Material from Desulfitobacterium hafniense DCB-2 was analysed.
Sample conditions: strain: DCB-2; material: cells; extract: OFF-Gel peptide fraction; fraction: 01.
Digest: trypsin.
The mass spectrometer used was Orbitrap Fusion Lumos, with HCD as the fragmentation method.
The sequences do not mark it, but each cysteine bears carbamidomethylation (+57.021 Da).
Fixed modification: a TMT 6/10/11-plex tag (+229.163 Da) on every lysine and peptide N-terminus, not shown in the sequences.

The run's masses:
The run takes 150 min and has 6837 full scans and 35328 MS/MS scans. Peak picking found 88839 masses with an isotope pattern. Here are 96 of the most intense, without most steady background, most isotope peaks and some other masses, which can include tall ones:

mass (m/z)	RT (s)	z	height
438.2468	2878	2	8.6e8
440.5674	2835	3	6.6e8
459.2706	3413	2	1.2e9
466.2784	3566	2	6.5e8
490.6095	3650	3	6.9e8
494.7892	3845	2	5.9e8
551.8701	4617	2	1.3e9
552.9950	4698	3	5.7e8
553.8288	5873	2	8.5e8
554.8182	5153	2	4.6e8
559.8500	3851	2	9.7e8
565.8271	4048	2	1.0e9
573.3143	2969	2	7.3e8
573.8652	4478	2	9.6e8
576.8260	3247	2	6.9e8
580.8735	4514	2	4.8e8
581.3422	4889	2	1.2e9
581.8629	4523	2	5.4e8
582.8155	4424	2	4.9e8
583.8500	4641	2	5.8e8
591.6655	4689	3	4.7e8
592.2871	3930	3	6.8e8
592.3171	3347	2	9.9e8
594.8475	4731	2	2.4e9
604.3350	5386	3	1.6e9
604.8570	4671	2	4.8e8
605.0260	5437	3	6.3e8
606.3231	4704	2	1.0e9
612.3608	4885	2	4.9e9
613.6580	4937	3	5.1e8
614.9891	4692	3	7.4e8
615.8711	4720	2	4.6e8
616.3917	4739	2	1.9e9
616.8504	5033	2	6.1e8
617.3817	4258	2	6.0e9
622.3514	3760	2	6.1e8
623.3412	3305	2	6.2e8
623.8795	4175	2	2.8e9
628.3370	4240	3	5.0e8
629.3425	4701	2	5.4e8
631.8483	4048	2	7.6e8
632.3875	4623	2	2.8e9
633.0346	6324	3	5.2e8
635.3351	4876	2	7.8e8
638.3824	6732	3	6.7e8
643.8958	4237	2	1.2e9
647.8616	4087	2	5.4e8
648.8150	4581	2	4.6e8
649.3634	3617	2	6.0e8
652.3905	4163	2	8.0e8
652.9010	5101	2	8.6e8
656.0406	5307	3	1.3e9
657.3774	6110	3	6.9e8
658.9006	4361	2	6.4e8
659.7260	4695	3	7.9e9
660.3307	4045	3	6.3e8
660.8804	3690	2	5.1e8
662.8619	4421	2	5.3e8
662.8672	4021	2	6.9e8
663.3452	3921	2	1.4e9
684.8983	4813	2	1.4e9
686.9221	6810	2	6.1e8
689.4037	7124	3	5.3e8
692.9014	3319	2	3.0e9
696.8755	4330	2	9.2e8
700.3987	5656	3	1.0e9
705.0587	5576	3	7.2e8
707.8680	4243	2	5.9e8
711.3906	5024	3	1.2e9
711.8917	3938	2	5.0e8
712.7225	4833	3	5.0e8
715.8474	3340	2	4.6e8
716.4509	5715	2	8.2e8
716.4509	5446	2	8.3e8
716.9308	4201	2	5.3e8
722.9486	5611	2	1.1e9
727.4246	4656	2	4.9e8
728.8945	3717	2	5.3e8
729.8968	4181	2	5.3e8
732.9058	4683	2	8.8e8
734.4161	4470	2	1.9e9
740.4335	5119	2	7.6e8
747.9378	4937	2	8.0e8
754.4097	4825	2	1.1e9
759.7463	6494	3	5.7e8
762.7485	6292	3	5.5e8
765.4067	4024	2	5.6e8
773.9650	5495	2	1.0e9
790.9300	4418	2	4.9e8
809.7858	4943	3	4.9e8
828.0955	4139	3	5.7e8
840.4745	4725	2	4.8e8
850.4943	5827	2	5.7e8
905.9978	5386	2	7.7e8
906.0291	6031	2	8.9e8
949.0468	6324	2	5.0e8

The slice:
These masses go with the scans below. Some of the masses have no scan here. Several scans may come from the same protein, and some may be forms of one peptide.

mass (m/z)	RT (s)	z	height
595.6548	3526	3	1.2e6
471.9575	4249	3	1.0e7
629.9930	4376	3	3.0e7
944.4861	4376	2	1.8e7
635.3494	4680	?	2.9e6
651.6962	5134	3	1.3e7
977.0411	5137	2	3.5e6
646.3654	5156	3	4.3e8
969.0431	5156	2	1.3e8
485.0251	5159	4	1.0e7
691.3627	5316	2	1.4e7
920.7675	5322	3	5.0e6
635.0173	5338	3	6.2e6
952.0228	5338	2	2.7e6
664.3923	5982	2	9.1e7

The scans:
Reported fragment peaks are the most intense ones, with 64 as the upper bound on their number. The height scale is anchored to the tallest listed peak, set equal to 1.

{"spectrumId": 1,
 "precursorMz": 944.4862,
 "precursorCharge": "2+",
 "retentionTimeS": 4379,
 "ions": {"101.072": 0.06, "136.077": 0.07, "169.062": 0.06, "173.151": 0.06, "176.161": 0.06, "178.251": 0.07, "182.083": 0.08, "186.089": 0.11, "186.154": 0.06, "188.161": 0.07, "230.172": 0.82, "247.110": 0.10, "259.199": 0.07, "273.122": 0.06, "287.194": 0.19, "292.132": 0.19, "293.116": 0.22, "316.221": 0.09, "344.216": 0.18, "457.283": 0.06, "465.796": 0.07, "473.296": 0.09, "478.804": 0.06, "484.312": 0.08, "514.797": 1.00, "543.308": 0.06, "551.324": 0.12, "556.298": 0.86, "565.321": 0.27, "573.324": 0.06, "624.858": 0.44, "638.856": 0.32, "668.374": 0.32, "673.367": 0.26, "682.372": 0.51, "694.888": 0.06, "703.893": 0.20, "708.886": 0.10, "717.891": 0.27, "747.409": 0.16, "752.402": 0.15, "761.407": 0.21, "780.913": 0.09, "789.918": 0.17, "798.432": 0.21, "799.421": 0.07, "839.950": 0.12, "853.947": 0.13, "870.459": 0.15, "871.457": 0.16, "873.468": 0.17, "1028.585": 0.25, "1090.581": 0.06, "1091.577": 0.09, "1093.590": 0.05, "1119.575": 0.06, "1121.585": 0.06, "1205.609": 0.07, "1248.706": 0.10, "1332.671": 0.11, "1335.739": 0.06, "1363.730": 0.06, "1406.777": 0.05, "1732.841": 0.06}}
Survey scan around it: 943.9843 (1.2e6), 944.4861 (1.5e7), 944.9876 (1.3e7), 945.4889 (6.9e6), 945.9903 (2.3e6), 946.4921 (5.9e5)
Candidate peptides:
1. GGPDKDTFSASGQY, 99%
Fragment matches: b4 at 556.30 | tag ion at 230.17 | b9^2 at 682.37 | b8^2 at 638.86 | b10^2 at 717.89 | b7^2 at 565.32 | b9-H2O^2 at 673.37 | b6 at 1028.59 | y2-NH3 at 293.12 | b11^2 at 761.41 | y2-H2O at 292.13 | b1 at 287.19 | b2 at 344.22 | b12^2 at 789.92 | b11-H2O^2 at 752.40 | b13^2 at 853.95 | y10 at 1332.67 | int GQ at 186.09 | b10-H2O^2 at 708.89 | a2 at 316.22 | int DK at 473.30 | b12-H2O^2 at 780.91 | y1 at 182.08 | a1 at 259.20 | immonium Y at 136.08 | int SGQ at 273.12 | a9 at 1335.74 | immonium Q at 101.07 | b9 at 1363.73

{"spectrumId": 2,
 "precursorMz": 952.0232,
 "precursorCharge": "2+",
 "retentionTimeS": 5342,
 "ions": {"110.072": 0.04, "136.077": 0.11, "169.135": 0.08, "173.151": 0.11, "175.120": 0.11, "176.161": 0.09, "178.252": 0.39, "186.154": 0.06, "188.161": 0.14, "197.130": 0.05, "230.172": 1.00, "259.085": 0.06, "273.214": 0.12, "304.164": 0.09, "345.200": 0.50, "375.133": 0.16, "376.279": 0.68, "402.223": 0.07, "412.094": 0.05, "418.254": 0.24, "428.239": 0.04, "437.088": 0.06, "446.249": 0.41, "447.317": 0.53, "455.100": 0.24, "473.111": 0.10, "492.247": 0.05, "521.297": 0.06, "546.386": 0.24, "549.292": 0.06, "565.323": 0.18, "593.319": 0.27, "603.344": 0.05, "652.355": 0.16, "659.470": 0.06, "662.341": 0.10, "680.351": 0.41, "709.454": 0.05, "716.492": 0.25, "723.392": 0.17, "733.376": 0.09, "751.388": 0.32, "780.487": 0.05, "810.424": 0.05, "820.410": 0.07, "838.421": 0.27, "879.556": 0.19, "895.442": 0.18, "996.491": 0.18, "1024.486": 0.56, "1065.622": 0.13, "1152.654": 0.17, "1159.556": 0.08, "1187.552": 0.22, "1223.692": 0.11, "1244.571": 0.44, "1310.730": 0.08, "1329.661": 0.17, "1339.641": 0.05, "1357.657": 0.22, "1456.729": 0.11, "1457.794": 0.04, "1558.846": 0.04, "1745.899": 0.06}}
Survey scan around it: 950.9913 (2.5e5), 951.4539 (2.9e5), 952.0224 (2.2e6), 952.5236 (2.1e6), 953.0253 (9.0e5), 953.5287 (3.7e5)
Candidate peptides:
1. DTFSASGQ[Deamidated]YGLVAK, 99%
Fragment matches: tag ion at 230.17 | y1 at 376.28 | b8 at 1024.49 | y2 at 447.32 | b1 at 345.20 | b10 at 1244.57 | b2 at 446.25 | b4 at 680.35 | b5 at 751.39 | b3 at 593.32 | b6 at 838.42 | y5 at 716.49 | y3 at 546.39 | a2 at 418.25 | b9 at 1187.55 | b11 at 1357.66 | y6 at 879.56 | a3 at 565.32 | a8 at 996.49 | b7 at 895.44 | y9 at 1152.65 | a11 at 1329.66 | a5 at 723.39 | a4 at 652.36 | y8 at 1065.62 | y10 at 1223.69 | b12 at 1456.73 | immonium Y at 136.08 | b4-H2O at 662.34 | b5-H2O at 733.38 | a9 at 1159.56 | y11 at 1310.73 | b6-H2O at 820.41 | y4 at 659.47 | a6 at 810.42 | y10-H2O^2 at 603.34 | b11-H2O at 1339.64 | y13 at 1558.85 | b2-H2O at 428.24 | y12 at 1457.79

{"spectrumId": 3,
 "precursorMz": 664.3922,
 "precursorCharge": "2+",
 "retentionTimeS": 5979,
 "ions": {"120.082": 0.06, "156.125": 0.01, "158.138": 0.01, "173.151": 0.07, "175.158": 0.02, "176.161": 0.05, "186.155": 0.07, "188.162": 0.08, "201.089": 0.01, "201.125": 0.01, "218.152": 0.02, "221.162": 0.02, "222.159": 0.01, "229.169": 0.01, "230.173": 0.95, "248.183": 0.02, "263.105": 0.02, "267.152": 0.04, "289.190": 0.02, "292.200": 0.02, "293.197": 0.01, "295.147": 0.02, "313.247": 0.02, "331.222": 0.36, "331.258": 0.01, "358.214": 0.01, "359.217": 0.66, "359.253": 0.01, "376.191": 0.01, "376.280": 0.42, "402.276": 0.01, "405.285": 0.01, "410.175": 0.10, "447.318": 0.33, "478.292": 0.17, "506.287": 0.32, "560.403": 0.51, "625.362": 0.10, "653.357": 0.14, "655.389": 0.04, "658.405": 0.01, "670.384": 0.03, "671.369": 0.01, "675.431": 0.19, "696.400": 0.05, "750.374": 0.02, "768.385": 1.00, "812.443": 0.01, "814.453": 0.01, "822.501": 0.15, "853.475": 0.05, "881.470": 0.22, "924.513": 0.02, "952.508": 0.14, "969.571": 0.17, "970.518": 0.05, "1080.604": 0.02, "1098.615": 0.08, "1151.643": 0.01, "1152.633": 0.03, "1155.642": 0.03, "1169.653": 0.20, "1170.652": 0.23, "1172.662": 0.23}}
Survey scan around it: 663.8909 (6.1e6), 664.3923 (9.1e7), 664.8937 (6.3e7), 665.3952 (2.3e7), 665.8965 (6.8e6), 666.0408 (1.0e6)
Candidate peptides:
1. EFFDLAK, 99%
Fragment matches: b4 at 768.39 | tag ion at 230.17 | b1 at 359.22 | y3 at 560.40 | y1 at 376.28 | a1 at 331.22 | y2 at 447.32 | b2 at 506.29 | b5 at 881.47 | y4 at 675.43 | a2 at 478.29 | y6 at 969.57 | y5 at 822.50 | b6 at 952.51 | b3 at 653.36 | a3 at 625.36 | int FFD at 410.18 | immonium F at 120.08 | a5 at 853.48 | precursor-H2O^2 at 655.39 | int FF-CO at 267.15 | a6 at 924.51 | int FD at 263.11 | int FF at 295.15 | b4-H2O at 750.37 | int FDL at 376.19 | y4-NH3 at 658.41 | y1-NH3 at 359.25

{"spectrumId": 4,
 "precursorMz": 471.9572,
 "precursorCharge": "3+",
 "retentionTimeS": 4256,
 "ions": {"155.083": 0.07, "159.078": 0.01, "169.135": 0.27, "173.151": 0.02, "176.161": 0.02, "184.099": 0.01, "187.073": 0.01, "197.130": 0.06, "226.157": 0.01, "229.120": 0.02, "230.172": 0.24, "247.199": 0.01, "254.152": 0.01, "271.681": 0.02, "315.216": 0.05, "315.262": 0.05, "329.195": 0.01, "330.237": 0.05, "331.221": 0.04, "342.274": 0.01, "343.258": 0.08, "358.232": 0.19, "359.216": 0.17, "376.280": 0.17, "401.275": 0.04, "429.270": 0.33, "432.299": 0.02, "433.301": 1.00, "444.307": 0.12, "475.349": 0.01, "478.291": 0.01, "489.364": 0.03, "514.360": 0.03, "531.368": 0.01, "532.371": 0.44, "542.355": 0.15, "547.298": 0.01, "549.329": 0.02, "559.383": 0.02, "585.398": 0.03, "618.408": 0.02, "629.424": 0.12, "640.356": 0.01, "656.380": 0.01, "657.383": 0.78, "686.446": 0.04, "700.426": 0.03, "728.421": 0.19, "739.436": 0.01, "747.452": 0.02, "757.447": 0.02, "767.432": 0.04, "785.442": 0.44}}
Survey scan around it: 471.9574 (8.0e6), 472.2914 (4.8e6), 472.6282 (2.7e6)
Candidate peptides:
1. QALDAGPVGK, 99%
Fragment matches: y2 at 433.30 | b4 at 657.38 | y3 at 532.37 | b6 at 785.44 | b2 at 429.27 | int PV-CO at 169.14 | tag ion at 230.17 | b1 at 358.23 | b5 at 728.42 | y1 at 376.28 | b3 at 542.36 | y4 at 629.42 | int GP at 155.08 | int PV at 197.13 | y4^2 at 315.22 | a1 at 330.24 | y5 at 686.45 | a2 at 401.28 | b6-H2O at 767.43 | a3 at 514.36 | a5 at 700.43 | a6 at 757.45 | int LD at 229.12 | b4-NH3 at 640.36 | int GPV at 254.15 | int DA at 187.07 | int DA-CO at 159.08

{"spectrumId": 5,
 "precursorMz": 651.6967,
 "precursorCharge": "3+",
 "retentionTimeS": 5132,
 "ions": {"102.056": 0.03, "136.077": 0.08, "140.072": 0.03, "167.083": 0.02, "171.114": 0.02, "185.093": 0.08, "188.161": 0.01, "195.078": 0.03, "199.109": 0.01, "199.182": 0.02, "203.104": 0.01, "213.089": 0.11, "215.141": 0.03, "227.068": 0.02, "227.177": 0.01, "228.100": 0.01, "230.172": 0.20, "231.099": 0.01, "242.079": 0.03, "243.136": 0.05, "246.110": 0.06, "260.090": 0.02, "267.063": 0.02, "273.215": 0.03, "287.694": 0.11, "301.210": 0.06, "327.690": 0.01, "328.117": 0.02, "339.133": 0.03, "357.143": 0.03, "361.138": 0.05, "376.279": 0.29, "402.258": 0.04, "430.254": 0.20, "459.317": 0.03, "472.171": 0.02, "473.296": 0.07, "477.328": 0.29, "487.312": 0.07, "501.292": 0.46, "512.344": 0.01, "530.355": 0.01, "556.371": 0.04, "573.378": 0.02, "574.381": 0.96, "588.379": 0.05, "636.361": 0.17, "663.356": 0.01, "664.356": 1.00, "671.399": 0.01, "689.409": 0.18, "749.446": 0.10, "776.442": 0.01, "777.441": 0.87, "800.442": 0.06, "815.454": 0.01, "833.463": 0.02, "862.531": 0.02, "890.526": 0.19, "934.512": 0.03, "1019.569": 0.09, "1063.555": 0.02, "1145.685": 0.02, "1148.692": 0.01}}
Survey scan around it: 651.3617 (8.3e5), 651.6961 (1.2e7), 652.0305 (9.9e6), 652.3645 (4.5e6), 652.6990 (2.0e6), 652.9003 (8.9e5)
Candidate peptides: none found

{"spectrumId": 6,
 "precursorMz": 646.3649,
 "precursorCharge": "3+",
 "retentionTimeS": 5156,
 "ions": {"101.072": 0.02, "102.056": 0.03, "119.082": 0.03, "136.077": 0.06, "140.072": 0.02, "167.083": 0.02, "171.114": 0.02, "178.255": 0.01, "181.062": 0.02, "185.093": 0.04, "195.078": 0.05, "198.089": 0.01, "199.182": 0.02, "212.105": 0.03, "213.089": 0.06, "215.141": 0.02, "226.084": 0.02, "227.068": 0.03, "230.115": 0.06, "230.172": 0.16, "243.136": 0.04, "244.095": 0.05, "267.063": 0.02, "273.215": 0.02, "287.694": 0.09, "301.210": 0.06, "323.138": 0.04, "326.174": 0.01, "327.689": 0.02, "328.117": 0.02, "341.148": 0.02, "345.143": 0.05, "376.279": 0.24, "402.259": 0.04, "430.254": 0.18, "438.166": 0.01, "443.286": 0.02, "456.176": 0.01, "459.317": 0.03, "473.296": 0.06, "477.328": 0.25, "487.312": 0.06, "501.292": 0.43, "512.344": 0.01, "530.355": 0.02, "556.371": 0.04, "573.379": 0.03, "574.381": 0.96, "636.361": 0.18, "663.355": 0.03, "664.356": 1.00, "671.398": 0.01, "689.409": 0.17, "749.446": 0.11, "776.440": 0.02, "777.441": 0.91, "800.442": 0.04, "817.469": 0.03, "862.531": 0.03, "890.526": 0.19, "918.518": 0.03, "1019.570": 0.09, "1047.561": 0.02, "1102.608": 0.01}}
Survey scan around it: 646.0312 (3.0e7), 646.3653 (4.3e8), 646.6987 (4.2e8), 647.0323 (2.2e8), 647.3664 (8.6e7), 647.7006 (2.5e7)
Candidate peptides:
1. AEAYLIETQDPTK, 99%
Fragment matches: b4 at 664.36 | y3 at 574.38 | b5 at 777.44 | b3 at 501.29 | y2 at 477.33 | y1 at 376.28 | b6 at 890.53 | b2 at 430.25 | a4 at 636.36 | y4 at 689.41 | tag ion at 230.17 | a5 at 749.45 | b7 at 1019.57 | y3^2 at 287.69 | immonium Y at 136.08 | int TQ at 230.12 | a3 at 473.30 | int DP at 213.09 | b1 at 301.21 | int QD at 244.10 | int TQD at 345.14 | int DP-CO at 185.09 | y3-H2O at 556.37 | y5-NH3 at 800.44 | a2 at 402.26 | int IE at 243.14 | y5 at 817.47 | y6 at 918.52 | y2-H2O at 459.32 | int TQ-H2O at 212.11 | immonium E at 102.06 | a6 at 862.53 | a1 at 273.22 | int IE-CO at 215.14 | immonium Q at 101.07 | y7 at 1047.56 | int QDP at 341.15 | b8-H2O at 1102.61 | y4-H2O at 671.40

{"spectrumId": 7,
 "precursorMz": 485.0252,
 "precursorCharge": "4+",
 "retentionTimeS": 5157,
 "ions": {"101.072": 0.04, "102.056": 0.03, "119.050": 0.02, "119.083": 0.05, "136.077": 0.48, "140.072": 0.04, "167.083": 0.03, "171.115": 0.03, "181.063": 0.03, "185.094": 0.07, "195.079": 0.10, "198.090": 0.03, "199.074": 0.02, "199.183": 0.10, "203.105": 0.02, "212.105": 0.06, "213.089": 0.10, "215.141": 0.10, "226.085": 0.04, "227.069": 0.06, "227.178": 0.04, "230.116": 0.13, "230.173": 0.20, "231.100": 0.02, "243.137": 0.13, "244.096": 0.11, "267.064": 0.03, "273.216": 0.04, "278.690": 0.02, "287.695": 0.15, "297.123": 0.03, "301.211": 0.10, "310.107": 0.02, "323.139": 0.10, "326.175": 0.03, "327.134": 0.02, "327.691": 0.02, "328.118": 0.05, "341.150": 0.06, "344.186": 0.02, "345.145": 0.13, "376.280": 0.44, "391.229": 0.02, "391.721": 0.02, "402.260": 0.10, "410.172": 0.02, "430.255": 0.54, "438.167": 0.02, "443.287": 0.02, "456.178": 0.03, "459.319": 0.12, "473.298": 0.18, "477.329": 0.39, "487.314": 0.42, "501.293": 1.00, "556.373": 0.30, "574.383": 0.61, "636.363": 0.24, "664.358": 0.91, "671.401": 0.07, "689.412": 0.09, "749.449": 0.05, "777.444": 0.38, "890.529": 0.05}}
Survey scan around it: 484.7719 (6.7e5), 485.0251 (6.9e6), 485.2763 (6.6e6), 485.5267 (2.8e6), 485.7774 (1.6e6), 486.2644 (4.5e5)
The same neutral mass as scan 6, at another charge and at about the same time. The peaks in common include that scan's b4, b5, b6, y1, y2, y3, y3^2 and y4.
Candidate peptides:
1. AEAYLIETQDPTK, 99%
Fragment matches: b3 at 501.29 | b4 at 664.36 | y3 at 574.38 | b2 at 430.26 | immonium Y at 136.08 | y1 at 376.28 | y2 at 477.33 | b5 at 777.44 | y3-H2O at 556.37 | a4 at 636.36 | tag ion at 230.17 | a3 at 473.30 | y3^2 at 287.70 | int IE at 243.14 | int TQ at 230.12 | int TQD at 345.15 | y2-H2O at 459.32 | int QD at 244.10 | b1 at 301.21 | int IE-CO at 215.14 | a2 at 402.26 | int LI-CO at 199.18 | int DP at 213.09 | y4 at 689.41 | int DP-CO at 185.09 | y4-H2O at 671.40 | int TQ-H2O at 212.11 | int QDP at 341.15 | a5 at 749.45 | b6 at 890.53 | int LI at 227.18 | immonium Q at 101.07 | a1 at 273.22 | int IET-H2O at 326.18 | immonium E at 102.06 | int ET at 231.10 | int ET-CO at 203.11 | y3-H2O^2 at 278.69 | int IET at 344.19 | int TQD-H2O at 327.13

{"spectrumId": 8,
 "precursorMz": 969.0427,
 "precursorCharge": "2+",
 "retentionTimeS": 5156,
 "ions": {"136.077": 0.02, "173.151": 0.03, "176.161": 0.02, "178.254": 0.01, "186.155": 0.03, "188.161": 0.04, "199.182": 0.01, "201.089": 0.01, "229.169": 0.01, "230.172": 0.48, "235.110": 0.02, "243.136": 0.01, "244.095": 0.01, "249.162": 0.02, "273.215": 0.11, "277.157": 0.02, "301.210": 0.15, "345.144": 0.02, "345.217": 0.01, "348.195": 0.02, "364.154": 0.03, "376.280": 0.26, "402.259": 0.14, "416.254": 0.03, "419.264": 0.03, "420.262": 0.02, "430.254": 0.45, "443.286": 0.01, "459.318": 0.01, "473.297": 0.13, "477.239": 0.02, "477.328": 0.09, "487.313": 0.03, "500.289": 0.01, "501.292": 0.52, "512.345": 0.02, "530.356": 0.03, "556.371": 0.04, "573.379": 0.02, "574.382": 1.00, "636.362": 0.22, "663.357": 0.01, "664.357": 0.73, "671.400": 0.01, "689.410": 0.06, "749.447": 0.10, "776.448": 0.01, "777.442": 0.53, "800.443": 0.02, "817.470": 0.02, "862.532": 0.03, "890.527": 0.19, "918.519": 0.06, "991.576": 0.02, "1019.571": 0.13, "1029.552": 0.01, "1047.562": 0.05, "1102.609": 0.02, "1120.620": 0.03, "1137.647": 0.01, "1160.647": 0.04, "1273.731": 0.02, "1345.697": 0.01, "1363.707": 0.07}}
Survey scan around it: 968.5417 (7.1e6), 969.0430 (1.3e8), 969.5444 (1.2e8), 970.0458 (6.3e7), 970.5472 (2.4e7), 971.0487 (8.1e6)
The same neutral mass as scan 7, at another charge and at about the same time. Recurring here: that scan's b3, b4, b5, b6, y1, y2, y3 and y4.
Candidate peptides:
1. AEAYLIETQDPTK, 99%
Fragment matches: y3 at 574.38 | b4 at 664.36 | b5 at 777.44 | b3 at 501.29 | tag ion at 230.17 | b2 at 430.25 | y1 at 376.28 | a4 at 636.36 | b6 at 890.53 | b1 at 301.21 | a2 at 402.26 | b7 at 1019.57 | a3 at 473.30 | a1 at 273.22 | a5 at 749.45 | y2 at 477.33 | b10 at 1363.71 | y4 at 689.41 | y6 at 918.52 | y7 at 1047.56 | y3-H2O at 556.37 | y8 at 1160.65 | b8 at 1120.62 | a6 at 862.53 | int EAY at 364.15 | y5 at 817.47 | immonium Y at 136.08 | b8-H2O at 1102.61 | y9 at 1273.73 | int TQD at 345.14 | int AY at 235.11 | int AYL at 348.20 | int YL at 277.16 | int EAYL at 477.24 | a7 at 991.58 | y5-NH3 at 800.44 | int YL-CO at 249.16 | y2-H2O at 459.32 | int EA at 201.09 | y7-H2O at 1029.55 | int IE at 243.14 | int QD at 244.10 | b10-H2O at 1345.70 | y4-H2O at 671.40

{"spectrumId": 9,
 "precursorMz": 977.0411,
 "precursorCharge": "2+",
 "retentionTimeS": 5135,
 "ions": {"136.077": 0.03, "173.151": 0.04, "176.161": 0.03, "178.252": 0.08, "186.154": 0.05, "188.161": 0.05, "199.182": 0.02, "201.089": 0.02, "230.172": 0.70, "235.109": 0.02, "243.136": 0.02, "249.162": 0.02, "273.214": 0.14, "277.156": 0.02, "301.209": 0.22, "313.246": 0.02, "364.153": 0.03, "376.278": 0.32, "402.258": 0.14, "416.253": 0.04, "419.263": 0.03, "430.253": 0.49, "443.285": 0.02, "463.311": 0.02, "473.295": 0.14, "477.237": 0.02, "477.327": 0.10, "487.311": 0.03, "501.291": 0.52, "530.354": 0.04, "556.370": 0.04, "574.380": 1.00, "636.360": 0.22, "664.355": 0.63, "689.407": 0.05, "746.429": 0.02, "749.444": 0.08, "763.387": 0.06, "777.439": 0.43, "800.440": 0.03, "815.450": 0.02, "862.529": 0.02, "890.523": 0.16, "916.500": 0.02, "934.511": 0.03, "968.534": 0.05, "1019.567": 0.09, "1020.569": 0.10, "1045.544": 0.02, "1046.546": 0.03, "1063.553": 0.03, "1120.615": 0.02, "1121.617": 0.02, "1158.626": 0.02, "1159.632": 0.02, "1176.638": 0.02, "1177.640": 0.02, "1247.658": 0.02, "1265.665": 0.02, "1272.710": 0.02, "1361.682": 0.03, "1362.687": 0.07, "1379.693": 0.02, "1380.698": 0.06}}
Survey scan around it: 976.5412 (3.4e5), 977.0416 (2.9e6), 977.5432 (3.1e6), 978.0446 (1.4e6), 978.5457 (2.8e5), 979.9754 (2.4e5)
Candidate peptides: not identified

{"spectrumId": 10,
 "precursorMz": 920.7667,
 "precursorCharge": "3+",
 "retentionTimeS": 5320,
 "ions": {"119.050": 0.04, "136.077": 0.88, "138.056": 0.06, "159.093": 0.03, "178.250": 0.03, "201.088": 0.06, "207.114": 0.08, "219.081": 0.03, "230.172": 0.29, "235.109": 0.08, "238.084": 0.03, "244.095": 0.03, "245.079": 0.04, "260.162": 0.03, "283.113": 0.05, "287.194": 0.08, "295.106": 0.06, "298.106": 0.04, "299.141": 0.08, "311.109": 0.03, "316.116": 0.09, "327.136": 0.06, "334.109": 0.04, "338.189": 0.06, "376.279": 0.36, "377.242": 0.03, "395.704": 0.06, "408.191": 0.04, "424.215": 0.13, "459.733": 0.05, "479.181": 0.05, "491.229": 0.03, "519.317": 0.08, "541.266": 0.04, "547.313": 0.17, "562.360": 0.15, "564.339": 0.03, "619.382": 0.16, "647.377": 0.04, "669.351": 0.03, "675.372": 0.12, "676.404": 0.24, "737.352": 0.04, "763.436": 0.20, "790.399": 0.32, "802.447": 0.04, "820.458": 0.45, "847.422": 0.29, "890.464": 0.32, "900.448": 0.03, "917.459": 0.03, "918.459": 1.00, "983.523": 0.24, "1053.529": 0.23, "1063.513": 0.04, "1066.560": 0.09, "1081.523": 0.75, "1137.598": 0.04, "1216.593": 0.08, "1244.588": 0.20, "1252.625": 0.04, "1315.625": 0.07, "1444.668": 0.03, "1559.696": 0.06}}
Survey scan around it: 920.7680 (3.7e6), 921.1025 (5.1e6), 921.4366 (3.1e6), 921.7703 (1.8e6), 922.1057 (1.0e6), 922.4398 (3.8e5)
Candidate peptides:
1. GPYQDGAYYAEDAM[Oxidation]YGSGGWK, 99%
Fragment matches: b7 at 918.46 | immonium Y at 136.08 | b8 at 1081.52 | y6 at 820.46 | y1 at 376.28 | b5 at 790.40 | a7 at 890.46 | tag ion at 230.17 | b6 at 847.42 | y7 at 983.52 | y4 at 676.40 | a8 at 1053.53 | b9 at 1244.59 | y5 at 763.44 | b3 at 547.31 | y3 at 619.38 | y2 at 562.36 | b4 at 675.37 | int AED at 316.12 | y8-CH4SO at 1066.56 | int AY at 235.11 | int AY-CO at 207.11 | int YY-CO at 299.14 | a9 at 1216.59 | b1 at 287.19 | a3 at 519.32 | b10 at 1315.63 | b12 at 1559.70 | int AE at 201.09 | int YY at 327.14 | int M[Oxidation]Y-CO at 283.11 | int YAED at 479.18 | y9-CH4SO at 1137.60 | y6-H2O at 802.45 | a4 at 647.38 | y10-CH4SO at 1252.63 | b8-H2O at 1063.51 | int DAM[Oxidation] at 334.11 | int AED-H2O at 298.11 | int ED at 245.08 | int QD at 244.10 | immonium W at 159.09 | b7-H2O at 900.45 | int M[Oxidation]Y at 311.11 | int AM[Oxidation] at 219.08 | b11 at 1444.67

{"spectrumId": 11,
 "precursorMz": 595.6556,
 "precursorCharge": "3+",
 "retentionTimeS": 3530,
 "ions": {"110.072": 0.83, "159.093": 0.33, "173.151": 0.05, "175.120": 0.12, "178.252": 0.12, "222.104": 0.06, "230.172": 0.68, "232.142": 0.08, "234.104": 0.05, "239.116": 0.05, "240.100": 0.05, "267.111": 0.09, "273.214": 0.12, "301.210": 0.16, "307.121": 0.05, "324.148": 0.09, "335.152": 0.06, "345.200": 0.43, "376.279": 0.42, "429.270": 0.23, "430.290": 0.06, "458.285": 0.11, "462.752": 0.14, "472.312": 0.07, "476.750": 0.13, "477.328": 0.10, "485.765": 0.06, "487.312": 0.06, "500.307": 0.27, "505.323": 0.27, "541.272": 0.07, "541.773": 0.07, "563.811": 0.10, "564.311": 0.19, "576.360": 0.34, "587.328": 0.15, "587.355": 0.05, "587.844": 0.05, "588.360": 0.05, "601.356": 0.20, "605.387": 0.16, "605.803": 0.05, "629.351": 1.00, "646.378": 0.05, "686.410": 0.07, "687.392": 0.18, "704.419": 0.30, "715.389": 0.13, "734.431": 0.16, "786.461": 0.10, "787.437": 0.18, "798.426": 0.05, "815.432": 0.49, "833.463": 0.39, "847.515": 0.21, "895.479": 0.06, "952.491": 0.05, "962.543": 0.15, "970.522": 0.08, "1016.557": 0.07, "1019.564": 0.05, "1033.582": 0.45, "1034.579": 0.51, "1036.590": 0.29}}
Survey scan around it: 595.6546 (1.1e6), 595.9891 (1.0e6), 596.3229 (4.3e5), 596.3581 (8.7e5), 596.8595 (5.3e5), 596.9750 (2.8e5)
Candidate peptides:
1. AQAEWHEQAQ[Deamidated]K, 99%
Fragment matches: b4 at 629.35 | immonium H at 110.07 | tag ion at 230.17 | b5 at 815.43 | y1 at 376.28 | y5 at 833.46 | y3 at 576.36 | immonium W at 159.09 | y4 at 704.42 | b3 at 500.31 | y2 at 505.32 | b2 at 429.27 | a4 at 601.36 | y4-NH3 at 687.39 | a5 at 787.44 | b1 at 301.21 | b6^2 at 476.75 | a1 at 273.21 | int WH at 324.15 | int HE at 267.11 | y6 at 970.52 | y4-H2O at 686.41 | b7^2 iso1 at 541.77 | a3 at 472.31 | b7^2 at 541.27 | y6^2 at 485.77 | y2-H2O at 487.31 | int HE-CO at 239.12 | b6 at 952.49

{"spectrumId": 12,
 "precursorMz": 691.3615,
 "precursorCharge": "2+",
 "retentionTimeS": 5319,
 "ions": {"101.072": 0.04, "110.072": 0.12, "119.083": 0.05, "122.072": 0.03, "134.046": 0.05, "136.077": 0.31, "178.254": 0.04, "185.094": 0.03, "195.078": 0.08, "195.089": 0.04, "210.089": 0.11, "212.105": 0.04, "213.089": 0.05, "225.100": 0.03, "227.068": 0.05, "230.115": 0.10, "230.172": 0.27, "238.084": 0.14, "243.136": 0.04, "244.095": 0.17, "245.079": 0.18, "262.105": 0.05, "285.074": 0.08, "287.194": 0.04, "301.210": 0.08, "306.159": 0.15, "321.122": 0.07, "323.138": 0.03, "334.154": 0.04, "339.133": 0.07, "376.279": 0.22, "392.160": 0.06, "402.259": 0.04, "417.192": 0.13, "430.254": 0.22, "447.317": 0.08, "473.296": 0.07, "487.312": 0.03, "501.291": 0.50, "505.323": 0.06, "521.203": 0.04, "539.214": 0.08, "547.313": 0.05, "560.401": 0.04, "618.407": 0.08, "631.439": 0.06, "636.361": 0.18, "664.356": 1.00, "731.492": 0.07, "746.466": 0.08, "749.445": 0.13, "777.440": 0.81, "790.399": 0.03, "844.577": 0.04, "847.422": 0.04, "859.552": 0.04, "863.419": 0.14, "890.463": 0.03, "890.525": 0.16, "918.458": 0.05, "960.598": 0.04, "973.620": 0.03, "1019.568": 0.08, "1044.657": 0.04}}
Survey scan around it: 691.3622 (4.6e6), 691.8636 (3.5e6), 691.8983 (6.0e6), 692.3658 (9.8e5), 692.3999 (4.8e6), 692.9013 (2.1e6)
Relative to scan 8, the neutral mass is about 555.36 Da lighter. Recurring here: that scan's b1, b2, b3, b4, b5, b6 and b7. Shifted by that mass: that scan's y4 to 134.05 (y1 here), y5 to 262.11 (y2 here).
Candidate peptides:
1. AEAYLIETQD, 99%
Fragment matches: b4 at 664.36 | b5 at 777.44 | b3 at 501.29 | immonium Y at 136.08 | tag ion at 230.17 | b2 at 430.25 | y2-NH3 at 245.08 | a4 at 636.36 | y2-H2O at 244.10 | b6 at 890.53 | y7-H2O at 863.42 | a5 at 749.45 | int TQ at 230.12 | b1 at 301.21 | b7 at 1019.57 | a3 at 473.30 | y1 at 134.05 | y2 at 262.11 | immonium Q at 101.07 | a2 at 402.26 | int TQ-H2O at 212.11 | int IE at 243.14

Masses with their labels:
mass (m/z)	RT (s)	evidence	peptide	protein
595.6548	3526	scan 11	AQAEWHEQAQ[Deamidated]K	Major membrane immunogen, membrane-anchored lipoprotein (B8FP30)
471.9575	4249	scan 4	QALDAGPVGK	Major membrane immunogen, membrane-anchored lipoprotein (B8FP30)
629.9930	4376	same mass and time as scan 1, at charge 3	GGPDKDTFSASGQY	Major membrane immunogen, membrane-anchored lipoprotein (B8FP30)
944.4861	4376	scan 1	GGPDKDTFSASGQY	Major membrane immunogen, membrane-anchored lipoprotein (B8FP30)
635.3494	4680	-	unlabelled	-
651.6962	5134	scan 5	unlabelled	-
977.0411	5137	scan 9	unlabelled	-
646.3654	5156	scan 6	AEAYLIETQDPTK	Major membrane immunogen, membrane-anchored lipoprotein (B8FP30)
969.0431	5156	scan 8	AEAYLIETQDPTK	Major membrane immunogen, membrane-anchored lipoprotein (B8FP30)
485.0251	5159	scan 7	AEAYLIETQDPTK	Major membrane immunogen, membrane-anchored lipoprotein (B8FP30)
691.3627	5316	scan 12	AEAYLIETQD	Major membrane immunogen, membrane-anchored lipoprotein (B8FP30)
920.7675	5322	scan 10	GPYQDGAYYAEDAM[Oxidation]YGSGGWK	Major membrane immunogen, membrane-anchored lipoprotein (B8FP30)
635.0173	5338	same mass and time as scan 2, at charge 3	DTFSASGQ[Deamidated]YGLVAK	Major membrane immunogen, membrane-anchored lipoprotein (B8FP30)
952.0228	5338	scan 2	DTFSASGQ[Deamidated]YGLVAK	Major membrane immunogen, membrane-anchored lipoprotein (B8FP30)
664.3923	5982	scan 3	EFFDLAK	Major membrane immunogen, membrane-anchored lipoprotein (B8FP30)

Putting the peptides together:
- Scans 1, 2, 3, 4, 6, 7, 8, 10, 11 and 12: 8 peptides of Major membrane immunogen, membrane-anchored lipoprotein (Dhaf_1503, B8FP30). These scans cover residues 84-102, 105-128 and 150-187 of its 415 residues.